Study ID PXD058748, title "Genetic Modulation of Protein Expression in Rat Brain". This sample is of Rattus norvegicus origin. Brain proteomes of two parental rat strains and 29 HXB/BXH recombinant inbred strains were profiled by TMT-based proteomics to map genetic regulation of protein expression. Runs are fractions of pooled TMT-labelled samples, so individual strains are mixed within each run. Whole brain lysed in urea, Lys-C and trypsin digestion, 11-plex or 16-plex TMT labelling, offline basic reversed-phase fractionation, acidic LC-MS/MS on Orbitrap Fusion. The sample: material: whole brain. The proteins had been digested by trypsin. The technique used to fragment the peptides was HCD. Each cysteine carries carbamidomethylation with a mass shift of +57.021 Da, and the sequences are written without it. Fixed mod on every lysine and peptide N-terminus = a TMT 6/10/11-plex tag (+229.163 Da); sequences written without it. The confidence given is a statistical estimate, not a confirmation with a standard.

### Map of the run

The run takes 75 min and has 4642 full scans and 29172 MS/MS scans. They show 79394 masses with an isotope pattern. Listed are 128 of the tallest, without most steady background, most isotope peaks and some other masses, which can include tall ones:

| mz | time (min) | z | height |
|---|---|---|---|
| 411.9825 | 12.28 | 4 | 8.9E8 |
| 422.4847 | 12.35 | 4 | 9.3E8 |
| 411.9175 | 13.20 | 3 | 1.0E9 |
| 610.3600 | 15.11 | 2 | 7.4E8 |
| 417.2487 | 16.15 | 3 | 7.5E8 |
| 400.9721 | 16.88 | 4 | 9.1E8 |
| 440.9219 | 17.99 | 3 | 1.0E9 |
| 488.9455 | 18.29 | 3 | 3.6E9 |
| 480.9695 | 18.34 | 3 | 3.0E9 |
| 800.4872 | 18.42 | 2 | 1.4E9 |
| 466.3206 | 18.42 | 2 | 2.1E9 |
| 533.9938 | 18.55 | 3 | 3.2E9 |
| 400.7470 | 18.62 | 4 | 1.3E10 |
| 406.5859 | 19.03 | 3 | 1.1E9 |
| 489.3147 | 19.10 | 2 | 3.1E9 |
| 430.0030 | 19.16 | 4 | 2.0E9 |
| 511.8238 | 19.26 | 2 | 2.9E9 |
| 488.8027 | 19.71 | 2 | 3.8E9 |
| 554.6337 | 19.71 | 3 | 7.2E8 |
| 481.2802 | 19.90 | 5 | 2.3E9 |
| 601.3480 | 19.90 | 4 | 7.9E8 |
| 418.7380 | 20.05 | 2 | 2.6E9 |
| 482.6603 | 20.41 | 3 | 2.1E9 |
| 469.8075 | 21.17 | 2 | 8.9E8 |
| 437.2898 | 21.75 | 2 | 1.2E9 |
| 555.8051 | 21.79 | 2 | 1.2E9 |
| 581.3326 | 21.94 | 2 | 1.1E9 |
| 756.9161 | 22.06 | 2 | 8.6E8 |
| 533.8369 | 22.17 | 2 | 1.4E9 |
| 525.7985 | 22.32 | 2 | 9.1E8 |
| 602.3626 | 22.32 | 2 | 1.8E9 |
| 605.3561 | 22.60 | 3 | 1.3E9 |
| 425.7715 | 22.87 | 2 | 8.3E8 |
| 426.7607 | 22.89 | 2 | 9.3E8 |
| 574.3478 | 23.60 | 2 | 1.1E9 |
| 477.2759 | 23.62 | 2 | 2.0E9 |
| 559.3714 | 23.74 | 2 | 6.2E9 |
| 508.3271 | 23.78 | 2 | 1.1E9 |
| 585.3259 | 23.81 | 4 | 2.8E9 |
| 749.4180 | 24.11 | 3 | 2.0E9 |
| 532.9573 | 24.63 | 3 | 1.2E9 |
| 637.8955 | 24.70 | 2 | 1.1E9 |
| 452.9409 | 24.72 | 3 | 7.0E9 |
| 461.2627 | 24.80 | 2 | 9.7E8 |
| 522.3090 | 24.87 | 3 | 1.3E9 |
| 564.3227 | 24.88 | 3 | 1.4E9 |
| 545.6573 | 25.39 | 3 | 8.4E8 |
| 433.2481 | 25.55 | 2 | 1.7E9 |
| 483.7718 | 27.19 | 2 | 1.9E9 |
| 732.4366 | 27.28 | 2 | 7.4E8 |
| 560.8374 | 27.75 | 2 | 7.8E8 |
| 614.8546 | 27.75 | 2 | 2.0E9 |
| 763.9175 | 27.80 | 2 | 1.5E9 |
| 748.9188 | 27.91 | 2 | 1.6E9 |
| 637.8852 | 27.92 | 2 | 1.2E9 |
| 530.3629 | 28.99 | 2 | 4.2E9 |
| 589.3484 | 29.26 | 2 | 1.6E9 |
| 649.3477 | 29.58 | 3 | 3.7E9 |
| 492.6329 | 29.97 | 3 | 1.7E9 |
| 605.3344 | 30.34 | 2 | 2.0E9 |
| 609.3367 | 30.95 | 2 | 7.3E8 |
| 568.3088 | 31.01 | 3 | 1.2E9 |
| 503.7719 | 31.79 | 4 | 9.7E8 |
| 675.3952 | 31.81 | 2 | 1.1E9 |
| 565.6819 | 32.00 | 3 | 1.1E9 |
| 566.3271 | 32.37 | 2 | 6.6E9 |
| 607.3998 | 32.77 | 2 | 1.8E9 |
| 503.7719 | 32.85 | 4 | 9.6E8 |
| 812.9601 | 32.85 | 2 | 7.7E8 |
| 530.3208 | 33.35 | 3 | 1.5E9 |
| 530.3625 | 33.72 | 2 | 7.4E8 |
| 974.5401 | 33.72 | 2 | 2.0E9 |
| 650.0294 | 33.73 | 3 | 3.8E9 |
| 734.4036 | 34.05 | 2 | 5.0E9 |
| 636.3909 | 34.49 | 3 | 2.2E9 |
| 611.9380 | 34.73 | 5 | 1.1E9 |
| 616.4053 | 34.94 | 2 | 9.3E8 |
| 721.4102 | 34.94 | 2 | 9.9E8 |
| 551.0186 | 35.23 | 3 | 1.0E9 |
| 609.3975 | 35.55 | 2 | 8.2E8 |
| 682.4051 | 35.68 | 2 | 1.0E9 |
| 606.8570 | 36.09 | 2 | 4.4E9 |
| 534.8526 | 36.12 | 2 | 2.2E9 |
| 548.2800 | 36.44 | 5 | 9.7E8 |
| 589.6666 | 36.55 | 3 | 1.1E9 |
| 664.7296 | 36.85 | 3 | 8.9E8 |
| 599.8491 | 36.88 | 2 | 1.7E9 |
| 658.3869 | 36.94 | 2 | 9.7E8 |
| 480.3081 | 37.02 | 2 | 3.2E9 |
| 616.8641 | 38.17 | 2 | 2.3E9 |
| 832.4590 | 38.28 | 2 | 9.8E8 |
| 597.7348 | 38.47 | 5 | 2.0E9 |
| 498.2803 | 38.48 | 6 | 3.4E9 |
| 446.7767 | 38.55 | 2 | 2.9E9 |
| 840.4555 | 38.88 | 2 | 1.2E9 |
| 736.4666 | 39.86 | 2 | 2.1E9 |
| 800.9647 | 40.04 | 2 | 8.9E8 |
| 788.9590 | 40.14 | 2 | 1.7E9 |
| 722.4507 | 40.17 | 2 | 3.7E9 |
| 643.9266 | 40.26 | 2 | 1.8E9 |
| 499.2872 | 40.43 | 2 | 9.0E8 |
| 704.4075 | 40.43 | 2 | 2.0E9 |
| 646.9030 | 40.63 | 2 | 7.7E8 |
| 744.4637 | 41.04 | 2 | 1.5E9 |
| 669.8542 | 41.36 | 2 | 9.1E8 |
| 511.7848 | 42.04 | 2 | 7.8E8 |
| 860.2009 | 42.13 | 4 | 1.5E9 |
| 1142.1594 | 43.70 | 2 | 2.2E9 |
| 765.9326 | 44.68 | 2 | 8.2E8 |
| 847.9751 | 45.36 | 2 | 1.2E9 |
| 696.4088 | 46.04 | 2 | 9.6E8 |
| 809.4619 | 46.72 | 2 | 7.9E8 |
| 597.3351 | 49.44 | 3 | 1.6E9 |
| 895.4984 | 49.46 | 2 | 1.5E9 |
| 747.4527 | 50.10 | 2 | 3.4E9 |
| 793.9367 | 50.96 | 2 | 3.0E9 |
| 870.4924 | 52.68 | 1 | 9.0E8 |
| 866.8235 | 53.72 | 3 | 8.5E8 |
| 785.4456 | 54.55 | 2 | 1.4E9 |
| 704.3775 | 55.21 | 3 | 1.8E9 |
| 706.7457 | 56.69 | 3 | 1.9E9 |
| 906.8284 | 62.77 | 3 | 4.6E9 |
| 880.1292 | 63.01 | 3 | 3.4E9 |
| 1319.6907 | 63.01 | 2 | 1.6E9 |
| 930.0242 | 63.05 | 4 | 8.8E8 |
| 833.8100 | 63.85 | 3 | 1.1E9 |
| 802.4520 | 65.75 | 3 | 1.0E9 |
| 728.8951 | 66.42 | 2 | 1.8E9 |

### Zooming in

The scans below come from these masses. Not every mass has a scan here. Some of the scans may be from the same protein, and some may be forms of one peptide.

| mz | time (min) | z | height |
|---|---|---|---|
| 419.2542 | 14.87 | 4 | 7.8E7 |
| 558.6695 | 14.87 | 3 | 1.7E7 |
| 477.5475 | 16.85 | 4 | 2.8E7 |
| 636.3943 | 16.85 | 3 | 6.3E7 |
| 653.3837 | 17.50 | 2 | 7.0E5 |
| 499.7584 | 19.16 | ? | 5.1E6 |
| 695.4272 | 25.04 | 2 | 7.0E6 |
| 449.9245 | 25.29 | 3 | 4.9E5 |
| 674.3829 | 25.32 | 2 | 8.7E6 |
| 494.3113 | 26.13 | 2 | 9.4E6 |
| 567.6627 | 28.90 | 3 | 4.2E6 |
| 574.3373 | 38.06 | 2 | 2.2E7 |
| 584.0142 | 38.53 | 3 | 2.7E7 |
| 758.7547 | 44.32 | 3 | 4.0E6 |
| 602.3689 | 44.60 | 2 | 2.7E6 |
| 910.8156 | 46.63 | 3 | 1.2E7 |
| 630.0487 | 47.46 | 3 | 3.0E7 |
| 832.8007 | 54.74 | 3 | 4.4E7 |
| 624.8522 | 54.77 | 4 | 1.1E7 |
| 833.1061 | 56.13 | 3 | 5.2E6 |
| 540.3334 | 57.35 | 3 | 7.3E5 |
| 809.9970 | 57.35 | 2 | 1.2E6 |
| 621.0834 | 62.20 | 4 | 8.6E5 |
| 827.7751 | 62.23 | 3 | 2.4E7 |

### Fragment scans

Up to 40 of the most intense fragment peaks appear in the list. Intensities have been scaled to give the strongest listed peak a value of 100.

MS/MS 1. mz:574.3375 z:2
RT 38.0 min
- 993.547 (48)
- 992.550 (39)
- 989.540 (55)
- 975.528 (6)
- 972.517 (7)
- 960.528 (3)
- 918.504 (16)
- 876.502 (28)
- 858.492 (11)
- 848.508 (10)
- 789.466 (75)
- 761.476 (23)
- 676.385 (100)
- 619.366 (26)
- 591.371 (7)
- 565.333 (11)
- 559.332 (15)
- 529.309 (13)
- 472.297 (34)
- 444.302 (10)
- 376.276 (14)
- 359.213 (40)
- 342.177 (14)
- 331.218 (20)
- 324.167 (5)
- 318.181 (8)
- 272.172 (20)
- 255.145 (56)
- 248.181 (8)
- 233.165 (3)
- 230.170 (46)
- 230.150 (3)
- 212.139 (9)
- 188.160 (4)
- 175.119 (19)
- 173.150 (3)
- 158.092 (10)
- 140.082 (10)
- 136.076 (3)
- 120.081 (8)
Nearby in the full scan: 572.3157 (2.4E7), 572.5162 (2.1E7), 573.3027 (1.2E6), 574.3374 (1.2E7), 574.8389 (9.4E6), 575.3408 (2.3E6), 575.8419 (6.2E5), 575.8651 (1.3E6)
Sequence: ELFGLSPR (confident)
Protein: Protocadherin 10 (Pcdh10, D3ZRX7)
Peak labels: [(175.119, "y1"), (272.172, "y2"), (529.309, "y5"), (359.213, "b1"), (472.297, "b2"), (619.366, "b3"), (676.385, "b4"), (789.466, "b5"), (876.502, "b6"), (158.092, "y1-NH3"), (255.145, "y2-NH3"), (342.177, "y3-NH3"), (858.492, "b6-H2O"), (331.218, "a1"), (444.302, "a2"), (591.371, "a3"), (761.476, "a5"), (848.508, "a6"), (565.333, "precursor-H2O^2"), (318.181, "int LFG"), (120.081, "imm. F"), (230.170, "tag ion")]

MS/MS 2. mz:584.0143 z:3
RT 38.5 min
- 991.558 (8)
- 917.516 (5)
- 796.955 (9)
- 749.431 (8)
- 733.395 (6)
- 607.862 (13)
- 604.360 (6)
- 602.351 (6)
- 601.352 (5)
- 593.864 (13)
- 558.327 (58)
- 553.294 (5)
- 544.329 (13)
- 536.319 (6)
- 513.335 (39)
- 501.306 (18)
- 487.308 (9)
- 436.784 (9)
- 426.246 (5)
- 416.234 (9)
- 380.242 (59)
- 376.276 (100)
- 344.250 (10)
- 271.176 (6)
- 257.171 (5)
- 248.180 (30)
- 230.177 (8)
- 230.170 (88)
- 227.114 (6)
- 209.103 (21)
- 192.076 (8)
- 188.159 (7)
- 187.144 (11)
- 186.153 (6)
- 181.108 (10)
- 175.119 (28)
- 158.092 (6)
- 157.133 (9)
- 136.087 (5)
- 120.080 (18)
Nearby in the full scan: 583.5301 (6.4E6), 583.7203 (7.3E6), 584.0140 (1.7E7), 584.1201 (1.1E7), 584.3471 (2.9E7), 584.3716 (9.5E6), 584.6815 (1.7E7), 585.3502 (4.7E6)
Sequence: GKDIENVFTIR (confident)
Protein: Apoptosis-inducing factor 3 (Aifm3, D3ZF03)
Peak labels: [(175.119, "y1"), (536.319, "y4"), (749.431, "y6"), (991.558, "y8"), (380.242, "b3^2"), (436.784, "b4^2"), (501.306, "b5^2"), (558.327, "b6^2"), (607.862, "b7^2"), (158.092, "y1-NH3"), (271.176, "y2-NH3"), (120.080, "imm. F"), (230.170, "tag ion")]

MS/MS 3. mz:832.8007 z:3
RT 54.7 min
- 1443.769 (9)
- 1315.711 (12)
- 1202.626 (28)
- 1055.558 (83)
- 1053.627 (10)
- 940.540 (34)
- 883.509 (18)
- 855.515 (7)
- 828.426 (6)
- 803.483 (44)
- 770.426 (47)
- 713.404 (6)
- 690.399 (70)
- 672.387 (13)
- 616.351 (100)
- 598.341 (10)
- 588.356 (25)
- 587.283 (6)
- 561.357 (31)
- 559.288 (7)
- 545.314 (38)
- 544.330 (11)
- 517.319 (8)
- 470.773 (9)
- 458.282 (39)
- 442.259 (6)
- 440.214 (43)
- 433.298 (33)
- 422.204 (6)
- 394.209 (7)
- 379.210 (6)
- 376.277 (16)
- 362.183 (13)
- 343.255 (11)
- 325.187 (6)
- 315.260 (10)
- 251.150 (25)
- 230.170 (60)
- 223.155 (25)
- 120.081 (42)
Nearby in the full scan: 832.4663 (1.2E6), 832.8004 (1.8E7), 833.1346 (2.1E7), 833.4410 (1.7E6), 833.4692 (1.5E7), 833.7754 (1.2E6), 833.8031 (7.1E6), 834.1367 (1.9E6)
Sequence: IDSAPGLGDFLQLHIEQGK (confident)
Protein: Neurexin-3 (Nrxn3, Q07310)
Peak labels: [(376.277, "y1"), (433.298, "y2"), (561.357, "y3"), (690.399, "y4"), (803.483, "y5"), (470.773, "y6^2"), (1053.627, "y7"), (343.255, "b1"), (458.282, "b2"), (545.314, "b3"), (616.351, "b4"), (713.404, "b5"), (770.426, "b6"), (883.509, "b7"), (940.540, "b8"), (1055.558, "b9"), (1202.626, "b10"), (1315.711, "b11"), (1443.769, "b12"), (544.330, "y3-NH3"), (672.387, "y4-H2O"), (598.341, "b4-H2O"), (315.260, "a1"), (517.319, "a3"), (588.356, "a4"), (855.515, "a7"), (223.155, "int LH-CO"), (251.150, "int LH"), (325.187, "int PGLG"), (379.210, "int QLH"), (440.214, "int PGLGD"), (587.283, "int PGLGDF"), (120.081, "imm. F"), (230.170, "tag ion")]

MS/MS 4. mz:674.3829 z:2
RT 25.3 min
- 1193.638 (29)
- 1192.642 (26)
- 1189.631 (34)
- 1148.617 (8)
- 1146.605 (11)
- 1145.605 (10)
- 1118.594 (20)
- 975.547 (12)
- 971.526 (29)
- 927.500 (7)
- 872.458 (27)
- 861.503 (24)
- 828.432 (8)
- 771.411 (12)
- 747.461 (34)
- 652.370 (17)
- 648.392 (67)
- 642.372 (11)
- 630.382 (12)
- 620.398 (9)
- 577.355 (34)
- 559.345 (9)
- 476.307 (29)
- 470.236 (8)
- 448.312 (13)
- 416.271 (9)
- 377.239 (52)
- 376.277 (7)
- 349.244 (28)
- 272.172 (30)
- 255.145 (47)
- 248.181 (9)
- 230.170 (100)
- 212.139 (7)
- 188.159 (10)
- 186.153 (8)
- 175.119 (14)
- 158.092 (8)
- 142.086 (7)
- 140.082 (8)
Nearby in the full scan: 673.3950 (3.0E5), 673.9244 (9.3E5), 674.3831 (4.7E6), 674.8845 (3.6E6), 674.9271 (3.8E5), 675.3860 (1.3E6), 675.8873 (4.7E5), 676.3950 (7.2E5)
Sequence: FVTAVNNTPR (confident)
Protein: DENN domain-containing protein 5A (Dennd5a, G3V7Q0)
Peak labels: [(175.119, "y1"), (272.172, "y2"), (771.411, "y7"), (872.458, "y8"), (971.526, "y9"), (377.239, "b1"), (476.307, "b2"), (577.355, "b3"), (648.392, "b4"), (747.461, "b5"), (861.503, "b6"), (975.547, "b7"), (158.092, "y1-NH3"), (255.145, "y2-NH3"), (470.236, "y4-NH3"), (559.345, "b3-H2O"), (630.382, "b4-H2O"), (349.244, "a1"), (448.312, "a2"), (620.398, "a4"), (230.170, "tag ion")]

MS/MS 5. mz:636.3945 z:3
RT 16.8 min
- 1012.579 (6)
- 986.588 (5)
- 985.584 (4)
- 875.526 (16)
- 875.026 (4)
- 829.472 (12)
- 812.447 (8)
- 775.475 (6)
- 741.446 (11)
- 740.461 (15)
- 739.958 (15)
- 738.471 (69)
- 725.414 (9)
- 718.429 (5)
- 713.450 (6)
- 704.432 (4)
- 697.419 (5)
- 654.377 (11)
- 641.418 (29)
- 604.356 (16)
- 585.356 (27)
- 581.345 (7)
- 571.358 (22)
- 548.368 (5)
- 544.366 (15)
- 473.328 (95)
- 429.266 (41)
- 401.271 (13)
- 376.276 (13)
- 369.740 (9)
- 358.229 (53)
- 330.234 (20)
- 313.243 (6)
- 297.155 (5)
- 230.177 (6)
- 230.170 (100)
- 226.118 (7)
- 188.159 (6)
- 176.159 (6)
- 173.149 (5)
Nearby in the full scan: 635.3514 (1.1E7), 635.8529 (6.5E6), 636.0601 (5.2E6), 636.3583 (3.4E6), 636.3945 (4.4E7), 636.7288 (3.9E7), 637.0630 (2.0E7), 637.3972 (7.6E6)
Sequence: QAPQASKPPAPK (confident)
Protein: Oxidation resistance protein 1 (Oxr1, A0A8I6A1T7)
Peak labels: [(376.276, "y1"), (473.328, "y2"), (544.366, "y3"), (641.418, "y4"), (738.471, "y5"), (369.740, "y5^2"), (548.368, "y6^2"), (739.958, "y10^2"), (775.475, "y11^2"), (358.229, "b1"), (429.266, "b2"), (654.377, "b4"), (725.414, "b5"), (812.447, "b6"), (585.356, "b7^2"), (330.234, "a1"), (401.271, "a2"), (697.419, "a5"), (226.118, "int PQ"), (297.155, "int APQ"), (741.446, "int PQASK"), (230.170, "tag ion"), (740.461, "y10^2 isotope")]

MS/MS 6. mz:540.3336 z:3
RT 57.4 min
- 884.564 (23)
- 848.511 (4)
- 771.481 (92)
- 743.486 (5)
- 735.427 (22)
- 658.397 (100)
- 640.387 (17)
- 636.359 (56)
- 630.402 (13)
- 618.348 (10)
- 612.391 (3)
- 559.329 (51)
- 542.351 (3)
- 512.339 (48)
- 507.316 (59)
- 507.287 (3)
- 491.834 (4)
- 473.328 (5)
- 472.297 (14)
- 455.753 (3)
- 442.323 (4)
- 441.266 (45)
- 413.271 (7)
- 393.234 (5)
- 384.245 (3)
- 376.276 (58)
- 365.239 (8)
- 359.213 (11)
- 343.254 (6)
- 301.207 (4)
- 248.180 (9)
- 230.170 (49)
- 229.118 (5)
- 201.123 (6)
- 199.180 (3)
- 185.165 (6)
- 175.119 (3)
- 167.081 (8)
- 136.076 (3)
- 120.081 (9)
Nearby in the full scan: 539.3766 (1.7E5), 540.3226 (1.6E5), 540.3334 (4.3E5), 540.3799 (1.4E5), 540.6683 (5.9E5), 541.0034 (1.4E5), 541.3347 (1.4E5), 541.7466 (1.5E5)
Sequence: ELSVLLVEMK (confident)
Protein: Golgin B1 (Golgb1, G3V6A8)
Peak labels: [(376.276, "y1"), (507.316, "y2"), (636.359, "y3"), (735.427, "y4"), (848.511, "y5"), (359.213, "b1"), (472.297, "b2"), (559.329, "b3"), (658.397, "b4"), (771.481, "b5"), (884.564, "b6"), (618.348, "y3-H2O"), (640.387, "b4-H2O"), (630.402, "a4"), (743.486, "a5"), (201.123, "int LS"), (229.118, "int VE"), (230.170, "tag ion")]

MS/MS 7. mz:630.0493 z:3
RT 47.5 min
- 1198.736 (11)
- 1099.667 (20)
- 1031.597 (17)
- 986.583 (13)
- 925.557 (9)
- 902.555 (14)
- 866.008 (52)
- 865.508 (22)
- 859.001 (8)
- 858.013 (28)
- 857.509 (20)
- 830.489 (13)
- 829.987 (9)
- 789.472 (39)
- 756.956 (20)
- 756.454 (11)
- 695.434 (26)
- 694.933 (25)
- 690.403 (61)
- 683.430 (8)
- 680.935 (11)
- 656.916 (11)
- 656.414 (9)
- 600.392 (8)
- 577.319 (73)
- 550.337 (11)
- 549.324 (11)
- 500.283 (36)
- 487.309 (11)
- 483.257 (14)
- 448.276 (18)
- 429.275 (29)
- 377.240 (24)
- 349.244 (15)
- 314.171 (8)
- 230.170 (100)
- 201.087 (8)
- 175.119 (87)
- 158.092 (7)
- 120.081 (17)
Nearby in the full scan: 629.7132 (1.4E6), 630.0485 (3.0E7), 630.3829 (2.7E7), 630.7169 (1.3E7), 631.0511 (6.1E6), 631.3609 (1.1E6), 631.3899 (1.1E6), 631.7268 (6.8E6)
Sequence: FAELVLEKPLDR (confident)
Protein: Protocadherin 10 (Pcdh10, D3ZRX7)
Peak labels: [(175.119, "y1"), (500.283, "y4"), (429.275, "y5^2"), (986.583, "y6"), (1099.667, "y7"), (550.337, "y7^2"), (1198.736, "y8"), (656.414, "y9^2"), (756.454, "y11^2"), (377.240, "b1"), (448.276, "b2"), (577.319, "b3"), (690.403, "b4"), (789.472, "b5"), (902.555, "b6"), (1031.597, "b7"), (694.933, "b8^2"), (857.509, "b11^2"), (158.092, "y1-NH3"), (483.257, "y4-NH3"), (349.244, "a1"), (549.324, "a3"), (201.087, "int AE"), (314.171, "int AEL"), (487.309, "int EK"), (600.392, "int LEK"), (683.430, "int KPLD"), (120.081, "imm. F"), (230.170, "tag ion"), (656.916, "y9^2 isotope"), (695.434, "b8^2 isotope"), (858.013, "b11^2 isotope")]

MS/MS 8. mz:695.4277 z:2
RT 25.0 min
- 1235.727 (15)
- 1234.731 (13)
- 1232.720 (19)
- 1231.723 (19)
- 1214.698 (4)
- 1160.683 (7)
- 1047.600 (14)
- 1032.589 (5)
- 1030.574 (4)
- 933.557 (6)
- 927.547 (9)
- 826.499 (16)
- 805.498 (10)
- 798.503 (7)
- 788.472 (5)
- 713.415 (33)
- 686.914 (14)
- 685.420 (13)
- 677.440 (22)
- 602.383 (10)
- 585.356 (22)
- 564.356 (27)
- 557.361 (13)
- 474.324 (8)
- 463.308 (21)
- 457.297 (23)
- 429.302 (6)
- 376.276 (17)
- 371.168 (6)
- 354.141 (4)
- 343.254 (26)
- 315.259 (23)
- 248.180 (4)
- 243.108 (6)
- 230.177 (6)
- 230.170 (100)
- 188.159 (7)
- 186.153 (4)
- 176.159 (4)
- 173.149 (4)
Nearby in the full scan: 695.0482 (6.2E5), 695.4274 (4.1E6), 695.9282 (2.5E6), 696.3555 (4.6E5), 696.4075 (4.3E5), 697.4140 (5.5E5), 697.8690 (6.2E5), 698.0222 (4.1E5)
Sequence: LNQQLTSK (confident)
Protein: Golgin B1 (Golgb1, G3V6A8)
Peak labels: [(376.276, "y1"), (463.308, "y2"), (564.356, "y3"), (677.440, "y4"), (805.498, "y5"), (933.557, "y6"), (1047.600, "y7"), (343.254, "b1"), (457.297, "b2"), (585.356, "b3"), (713.415, "b4"), (826.499, "b5"), (927.547, "b6"), (788.472, "y5-NH3"), (1030.574, "y7-NH3"), (315.259, "a1"), (429.302, "a2"), (557.361, "a3"), (685.420, "a4"), (798.503, "a5"), (686.914, "precursor-NH3^2"), (243.108, "int NQ"), (371.168, "int NQQ"), (230.170, "tag ion")]

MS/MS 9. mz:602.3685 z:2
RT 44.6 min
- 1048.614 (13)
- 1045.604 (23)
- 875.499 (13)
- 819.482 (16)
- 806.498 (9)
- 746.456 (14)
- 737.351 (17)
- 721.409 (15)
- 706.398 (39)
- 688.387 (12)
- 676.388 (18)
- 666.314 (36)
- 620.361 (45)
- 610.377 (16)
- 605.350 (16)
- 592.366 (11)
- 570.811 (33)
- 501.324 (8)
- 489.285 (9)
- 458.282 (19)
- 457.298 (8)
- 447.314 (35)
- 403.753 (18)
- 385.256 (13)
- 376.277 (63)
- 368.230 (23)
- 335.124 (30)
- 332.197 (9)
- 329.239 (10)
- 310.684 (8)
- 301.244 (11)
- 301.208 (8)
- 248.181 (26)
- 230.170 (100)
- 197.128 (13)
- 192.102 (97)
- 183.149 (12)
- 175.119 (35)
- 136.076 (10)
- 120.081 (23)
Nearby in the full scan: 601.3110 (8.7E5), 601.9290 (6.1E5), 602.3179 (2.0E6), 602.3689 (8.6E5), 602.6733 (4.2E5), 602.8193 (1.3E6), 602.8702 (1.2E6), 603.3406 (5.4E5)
Sequence: VEFTIPLR (confident)
Protein: Dpy-19 like C-mannosyltransferase 3 (Dpy19l3, D4A9G5)
Peak labels: [(175.119, "y1"), (385.256, "y3"), (746.456, "y6"), (875.499, "y7"), (329.239, "b1"), (458.282, "b2"), (605.350, "b3"), (706.398, "b4"), (819.482, "b5"), (368.230, "y3-NH3"), (688.387, "b4-H2O"), (301.244, "a1"), (120.081, "imm. F"), (230.170, "tag ion")]

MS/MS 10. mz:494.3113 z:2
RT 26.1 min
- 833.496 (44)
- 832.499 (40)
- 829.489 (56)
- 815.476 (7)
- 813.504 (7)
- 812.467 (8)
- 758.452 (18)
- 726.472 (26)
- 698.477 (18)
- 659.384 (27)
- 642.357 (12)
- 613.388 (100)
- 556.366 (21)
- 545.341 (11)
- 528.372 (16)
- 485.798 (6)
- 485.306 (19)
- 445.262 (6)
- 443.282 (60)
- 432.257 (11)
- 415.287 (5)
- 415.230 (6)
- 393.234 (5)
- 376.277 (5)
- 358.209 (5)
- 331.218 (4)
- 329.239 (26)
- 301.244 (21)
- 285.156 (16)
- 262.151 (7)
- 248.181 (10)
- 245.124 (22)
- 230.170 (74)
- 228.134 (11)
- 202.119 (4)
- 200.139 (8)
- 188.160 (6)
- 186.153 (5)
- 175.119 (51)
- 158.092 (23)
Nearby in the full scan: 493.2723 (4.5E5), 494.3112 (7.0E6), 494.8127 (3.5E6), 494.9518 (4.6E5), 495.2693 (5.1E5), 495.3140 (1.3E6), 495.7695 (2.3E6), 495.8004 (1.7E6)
Sequence: VNLGLSR (confident)
Protein: Uncharacterized protein RGD1561492_predicted (Tmem141, A6JT91)
Peak labels: [(175.119, "y1"), (262.151, "y2"), (432.257, "y4"), (545.341, "y5"), (659.384, "y6"), (329.239, "b1"), (443.282, "b2"), (556.366, "b3"), (613.388, "b4"), (726.472, "b5"), (813.504, "b6"), (158.092, "y1-NH3"), (245.124, "y2-NH3"), (358.209, "y3-NH3"), (415.230, "y4-NH3"), (642.357, "y6-NH3"), (301.244, "a1"), (415.287, "a2"), (528.372, "a3"), (698.477, "a5"), (485.306, "precursor-H2O^2"), (485.798, "precursor-NH3^2"), (200.139, "int NL-CO"), (228.134, "int NL"), (285.156, "int NLG"), (230.170, "tag ion")]

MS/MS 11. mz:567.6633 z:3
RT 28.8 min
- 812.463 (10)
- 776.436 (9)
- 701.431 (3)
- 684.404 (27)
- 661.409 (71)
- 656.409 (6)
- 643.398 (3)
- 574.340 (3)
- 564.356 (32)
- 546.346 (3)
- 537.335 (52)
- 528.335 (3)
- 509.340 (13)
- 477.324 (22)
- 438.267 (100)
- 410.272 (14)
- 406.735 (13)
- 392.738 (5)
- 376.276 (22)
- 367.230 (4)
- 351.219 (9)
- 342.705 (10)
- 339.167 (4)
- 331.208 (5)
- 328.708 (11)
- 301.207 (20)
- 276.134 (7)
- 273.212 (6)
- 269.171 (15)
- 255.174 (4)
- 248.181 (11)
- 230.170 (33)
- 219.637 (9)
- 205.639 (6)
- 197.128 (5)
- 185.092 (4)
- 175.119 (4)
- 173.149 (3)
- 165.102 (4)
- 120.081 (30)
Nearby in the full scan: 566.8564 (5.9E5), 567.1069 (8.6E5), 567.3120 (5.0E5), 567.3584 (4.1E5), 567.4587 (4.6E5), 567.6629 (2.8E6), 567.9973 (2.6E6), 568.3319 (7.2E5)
Sequence: AHVFQIDPSTK (confident)
Protein: Homer protein homolog 2 (Homer2, O88801)
Peak labels: [(376.276, "y1"), (477.324, "y2"), (564.356, "y3"), (661.409, "y4"), (331.208, "y4^2"), (776.436, "y5"), (301.207, "b1"), (438.267, "b2"), (219.637, "b2^2"), (537.335, "b3"), (269.171, "b3^2"), (684.404, "b4"), (342.705, "b4^2"), (812.463, "b5"), (406.735, "b5^2"), (546.346, "y3-H2O"), (643.398, "y4-H2O"), (273.212, "a1"), (410.272, "a2"), (509.340, "a3"), (656.409, "a4"), (185.092, "int PS"), (276.134, "int FQ"), (120.081, "imm. F"), (230.170, "tag ion")]

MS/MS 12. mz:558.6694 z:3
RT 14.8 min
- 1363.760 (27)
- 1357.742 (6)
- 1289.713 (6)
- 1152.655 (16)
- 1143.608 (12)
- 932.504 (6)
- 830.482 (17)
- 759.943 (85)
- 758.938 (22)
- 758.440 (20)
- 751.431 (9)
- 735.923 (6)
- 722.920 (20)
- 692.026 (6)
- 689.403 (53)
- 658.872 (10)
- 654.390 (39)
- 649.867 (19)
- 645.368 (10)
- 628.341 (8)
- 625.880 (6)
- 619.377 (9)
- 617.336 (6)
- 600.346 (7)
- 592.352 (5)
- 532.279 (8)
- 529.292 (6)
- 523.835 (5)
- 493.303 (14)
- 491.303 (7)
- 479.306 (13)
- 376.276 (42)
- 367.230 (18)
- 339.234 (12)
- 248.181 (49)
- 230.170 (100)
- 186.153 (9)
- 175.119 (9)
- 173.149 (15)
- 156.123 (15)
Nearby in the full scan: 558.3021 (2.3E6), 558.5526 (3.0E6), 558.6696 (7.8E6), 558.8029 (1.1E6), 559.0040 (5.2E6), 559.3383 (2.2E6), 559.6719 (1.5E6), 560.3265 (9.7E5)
Sequence: HGGFKPTDK (confident)
Protein: a variant or close relative of Creatine kinase M-type (Ckm, P00564)
Peak labels: [(376.276, "y1"), (491.303, "y2"), (592.352, "y3"), (689.403, "y4"), (523.835, "y5^2"), (625.880, "y7^2"), (654.390, "y8^2"), (367.230, "b1"), (628.341, "b4"), (493.303, "b5^2"), (649.867, "b8^2"), (339.234, "a1"), (600.346, "a4"), (619.377, "int GGFK"), (230.170, "tag ion")]

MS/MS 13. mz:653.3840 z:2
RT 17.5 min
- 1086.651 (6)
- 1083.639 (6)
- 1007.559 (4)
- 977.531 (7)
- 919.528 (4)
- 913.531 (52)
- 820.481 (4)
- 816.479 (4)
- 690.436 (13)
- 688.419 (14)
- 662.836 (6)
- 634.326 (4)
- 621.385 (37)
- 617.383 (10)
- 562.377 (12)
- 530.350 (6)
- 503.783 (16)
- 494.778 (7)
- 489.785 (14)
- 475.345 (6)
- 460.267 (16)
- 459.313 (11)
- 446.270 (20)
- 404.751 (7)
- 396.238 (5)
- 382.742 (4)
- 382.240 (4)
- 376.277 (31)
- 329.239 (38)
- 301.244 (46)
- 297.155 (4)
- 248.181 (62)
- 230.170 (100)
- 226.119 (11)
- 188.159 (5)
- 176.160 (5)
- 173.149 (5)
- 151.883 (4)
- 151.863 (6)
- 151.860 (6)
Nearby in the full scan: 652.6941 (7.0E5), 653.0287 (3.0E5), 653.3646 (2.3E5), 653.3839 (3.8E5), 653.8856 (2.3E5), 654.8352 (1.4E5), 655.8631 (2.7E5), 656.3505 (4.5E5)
Sequence: VPQASAM[Oxidation]K (fairly confident)
Protein: Adenosylhomocysteinase-like 2 (Ahcyl2, A0A8I6ABA9)
Peak labels: [(376.277, "y1"), (977.531, "y7"), (329.239, "b1"), (459.313, "y2-CH4SO"), (530.350, "y3-CH4SO"), (617.383, "y4-CH4SO"), (688.419, "y5-CH4SO"), (816.479, "y6-CH4SO"), (913.531, "y7-CH4SO"), (301.244, "a1"), (621.385, "precursor-CH4SO^2"), (230.170, "tag ion")]

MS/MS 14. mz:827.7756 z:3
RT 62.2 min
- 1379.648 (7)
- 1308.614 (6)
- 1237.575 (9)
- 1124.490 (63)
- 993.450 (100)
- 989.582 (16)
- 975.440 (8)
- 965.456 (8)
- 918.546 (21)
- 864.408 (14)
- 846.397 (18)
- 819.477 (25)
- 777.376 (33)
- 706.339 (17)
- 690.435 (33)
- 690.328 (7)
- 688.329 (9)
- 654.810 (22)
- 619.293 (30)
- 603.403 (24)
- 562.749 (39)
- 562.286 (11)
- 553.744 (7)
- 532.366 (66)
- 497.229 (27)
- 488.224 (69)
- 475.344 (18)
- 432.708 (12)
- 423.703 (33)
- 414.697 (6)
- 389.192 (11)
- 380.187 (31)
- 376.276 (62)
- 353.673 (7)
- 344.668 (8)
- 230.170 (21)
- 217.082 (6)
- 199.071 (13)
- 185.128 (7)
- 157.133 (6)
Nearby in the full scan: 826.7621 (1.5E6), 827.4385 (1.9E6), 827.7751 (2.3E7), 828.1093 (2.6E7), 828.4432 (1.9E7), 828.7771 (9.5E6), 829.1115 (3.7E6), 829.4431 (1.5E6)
Sequence: SGGMGSASEMLAALAVESAGVK (confident)
Protein: A-kinase anchor protein 12 (Akap12, Q5QD51)
Peak labels: [(376.276, "y1"), (475.344, "y2"), (532.366, "y3"), (603.403, "y4"), (690.435, "y5"), (819.477, "y6"), (918.546, "y7"), (989.582, "y8"), (562.286, "b4"), (706.339, "b6"), (777.376, "b7"), (864.408, "b8"), (993.450, "b9"), (1124.490, "b10"), (1237.575, "b11"), (1308.614, "b12"), (1379.648, "b13"), (688.329, "b6-H2O"), (846.397, "b8-H2O"), (975.440, "b9-H2O"), (965.456, "a9"), (157.133, "int LA-CO"), (185.128, "int LA"), (199.071, "int SE-H2O"), (217.082, "int SE"), (230.170, "tag ion")]

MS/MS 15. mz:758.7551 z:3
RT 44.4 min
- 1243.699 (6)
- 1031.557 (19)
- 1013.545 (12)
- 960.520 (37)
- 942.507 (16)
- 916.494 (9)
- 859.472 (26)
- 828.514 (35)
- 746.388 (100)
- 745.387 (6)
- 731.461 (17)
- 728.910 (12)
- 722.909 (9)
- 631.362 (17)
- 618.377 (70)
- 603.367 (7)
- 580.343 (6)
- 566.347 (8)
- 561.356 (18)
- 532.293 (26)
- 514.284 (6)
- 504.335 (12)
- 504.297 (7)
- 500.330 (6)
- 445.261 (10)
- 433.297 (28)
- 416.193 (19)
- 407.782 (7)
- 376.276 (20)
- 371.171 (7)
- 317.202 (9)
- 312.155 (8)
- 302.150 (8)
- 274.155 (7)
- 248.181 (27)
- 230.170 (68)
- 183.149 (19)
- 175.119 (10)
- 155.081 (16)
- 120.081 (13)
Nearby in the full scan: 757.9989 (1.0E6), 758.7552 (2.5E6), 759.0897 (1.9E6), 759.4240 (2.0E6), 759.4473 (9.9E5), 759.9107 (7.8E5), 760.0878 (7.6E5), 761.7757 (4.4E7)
Sequence: SQSVDITAPGFNPLGGAGK (confident)
Protein: Oxidation resistance protein 1 (Oxr1, A0A8I6A1T7)
Peak labels: [(376.276, "y1"), (433.297, "y2"), (504.335, "y3"), (561.356, "y4"), (618.377, "y5"), (731.461, "y6"), (828.514, "y7"), (1243.699, "y11"), (317.202, "b1"), (445.261, "b2"), (532.293, "b3"), (631.362, "b4"), (746.388, "b5"), (859.472, "b6"), (960.520, "b7"), (1031.557, "b8"), (514.284, "b3-H2O"), (942.507, "b7-H2O"), (1013.545, "b8-H2O"), (504.297, "a3"), (603.367, "a4"), (155.081, "int PG"), (302.150, "int PGF"), (416.193, "int PGFN"), (120.081, "imm. F"), (230.170, "tag ion")]

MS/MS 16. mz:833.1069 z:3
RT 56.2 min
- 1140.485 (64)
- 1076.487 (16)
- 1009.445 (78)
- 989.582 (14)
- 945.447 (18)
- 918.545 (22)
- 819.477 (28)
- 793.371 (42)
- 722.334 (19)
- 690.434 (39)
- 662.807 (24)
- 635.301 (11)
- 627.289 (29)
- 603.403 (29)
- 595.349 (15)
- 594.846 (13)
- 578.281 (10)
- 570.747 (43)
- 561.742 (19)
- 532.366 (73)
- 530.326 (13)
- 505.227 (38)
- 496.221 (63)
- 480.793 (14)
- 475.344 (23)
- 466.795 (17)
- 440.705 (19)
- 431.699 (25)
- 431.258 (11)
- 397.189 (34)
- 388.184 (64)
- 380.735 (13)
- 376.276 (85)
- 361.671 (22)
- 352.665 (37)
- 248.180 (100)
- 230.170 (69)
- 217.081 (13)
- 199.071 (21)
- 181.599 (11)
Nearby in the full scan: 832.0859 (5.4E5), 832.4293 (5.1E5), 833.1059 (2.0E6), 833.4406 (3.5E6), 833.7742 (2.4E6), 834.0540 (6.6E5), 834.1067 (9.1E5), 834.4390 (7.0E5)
Against scan 14, this peptide measures about 15.99 Da heavier. Shared peaks include that scan's y1, y2, y3, y4, y5, y6, y7 and y8. Moved by the same mass: that scan's b4 to 578.281, b6 to 722.334, b7 to 793.371, b9 to 1009.445, b10 to 1140.485.
Sequence: SGGM[Oxidation]GSASEMLAALAVESAGVK (confident)
Protein: A-kinase anchor protein 12 (Akap12, Q5QD51)
Peak labels: [(376.276, "y1"), (475.344, "y2"), (532.366, "y3"), (603.403, "y4"), (690.434, "y5"), (819.477, "y6"), (918.545, "y7"), (989.582, "y8"), (578.281, "b4"), (635.301, "b5"), (722.334, "b6"), (793.371, "b7"), (1009.445, "b9"), (1140.485, "b10"), (945.447, "b9-CH4SO"), (1076.487, "b10-CH4SO"), (199.071, "int SE-H2O"), (217.081, "int SE"), (230.170, "tag ion")]

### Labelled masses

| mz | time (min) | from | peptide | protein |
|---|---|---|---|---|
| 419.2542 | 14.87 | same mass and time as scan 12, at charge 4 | HGGFKPTDK | a variant or close relative of Ckm |
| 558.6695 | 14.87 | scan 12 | HGGFKPTDK | a variant or close relative of Ckm |
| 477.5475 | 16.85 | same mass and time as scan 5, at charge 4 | QAPQASKPPAPK | Oxr1 |
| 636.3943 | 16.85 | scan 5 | QAPQASKPPAPK | Oxr1 |
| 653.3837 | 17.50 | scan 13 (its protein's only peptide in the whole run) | VPQASAM[Oxidation]K | Ahcyl2 (rests on one peptide) |
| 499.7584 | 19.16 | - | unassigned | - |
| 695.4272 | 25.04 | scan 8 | LNQQLTSK | Golgb1 |
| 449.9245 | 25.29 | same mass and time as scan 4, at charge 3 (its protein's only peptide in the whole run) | FVTAVNNTPR | Dennd5a (rests on one peptide) |
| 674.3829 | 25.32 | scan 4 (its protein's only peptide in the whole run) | FVTAVNNTPR | Dennd5a (rests on one peptide) |
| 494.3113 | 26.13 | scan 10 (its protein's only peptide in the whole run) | VNLGLSR | Tmem141 (rests on one peptide) |
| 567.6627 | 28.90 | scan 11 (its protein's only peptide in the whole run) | AHVFQIDPSTK | Homer2 (rests on one peptide) |
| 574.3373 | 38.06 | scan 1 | ELFGLSPR | Pcdh10 |
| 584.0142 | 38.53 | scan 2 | GKDIENVFTIR | Aifm3 |
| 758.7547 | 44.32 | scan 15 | SQSVDITAPGFNPLGGAGK | Oxr1 |
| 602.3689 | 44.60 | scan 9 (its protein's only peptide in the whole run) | VEFTIPLR | Dpy19l3 (rests on one peptide) |
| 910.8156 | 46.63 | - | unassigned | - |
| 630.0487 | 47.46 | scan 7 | FAELVLEKPLDR | Pcdh10 |
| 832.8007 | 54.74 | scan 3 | IDSAPGLGDFLQLHIEQGK | Nrxn3 |
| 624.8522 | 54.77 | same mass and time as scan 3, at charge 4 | IDSAPGLGDFLQLHIEQGK | Nrxn3 |
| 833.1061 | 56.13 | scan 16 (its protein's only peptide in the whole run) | SGGM[Oxidation]GSASEMLAALAVESAGVK | Akap12 (rests on one peptide) |
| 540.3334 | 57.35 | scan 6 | ELSVLLVEMK | Golgb1 |
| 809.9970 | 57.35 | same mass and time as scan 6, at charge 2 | ELSVLLVEMK | Golgb1 |
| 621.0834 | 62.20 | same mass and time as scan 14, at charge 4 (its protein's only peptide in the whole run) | SGGMGSASEMLAALAVESAGVK | Akap12 (rests on one peptide) |
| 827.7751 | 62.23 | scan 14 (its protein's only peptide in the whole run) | SGGMGSASEMLAALAVESAGVK | Akap12 (rests on one peptide) |

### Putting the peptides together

- Scans 1 and 7: 2 peptides of Protocadherin 10 (Pcdh10, D3ZRX7). These scans cover residues 180-191 and 299-306 of its 1088 residues.
- Scans 5 and 15: 2 peptides of Oxidation resistance protein 1 (Oxr1, A0A8I6A1T7). These scans cover residues 29-59 of its 889 residues.
- Scans 6 and 8: 2 peptides of Golgin B1 (Golgb1, G3V6A8). These scans cover residues 559-568 and 2774-2781 of its 3228 residues.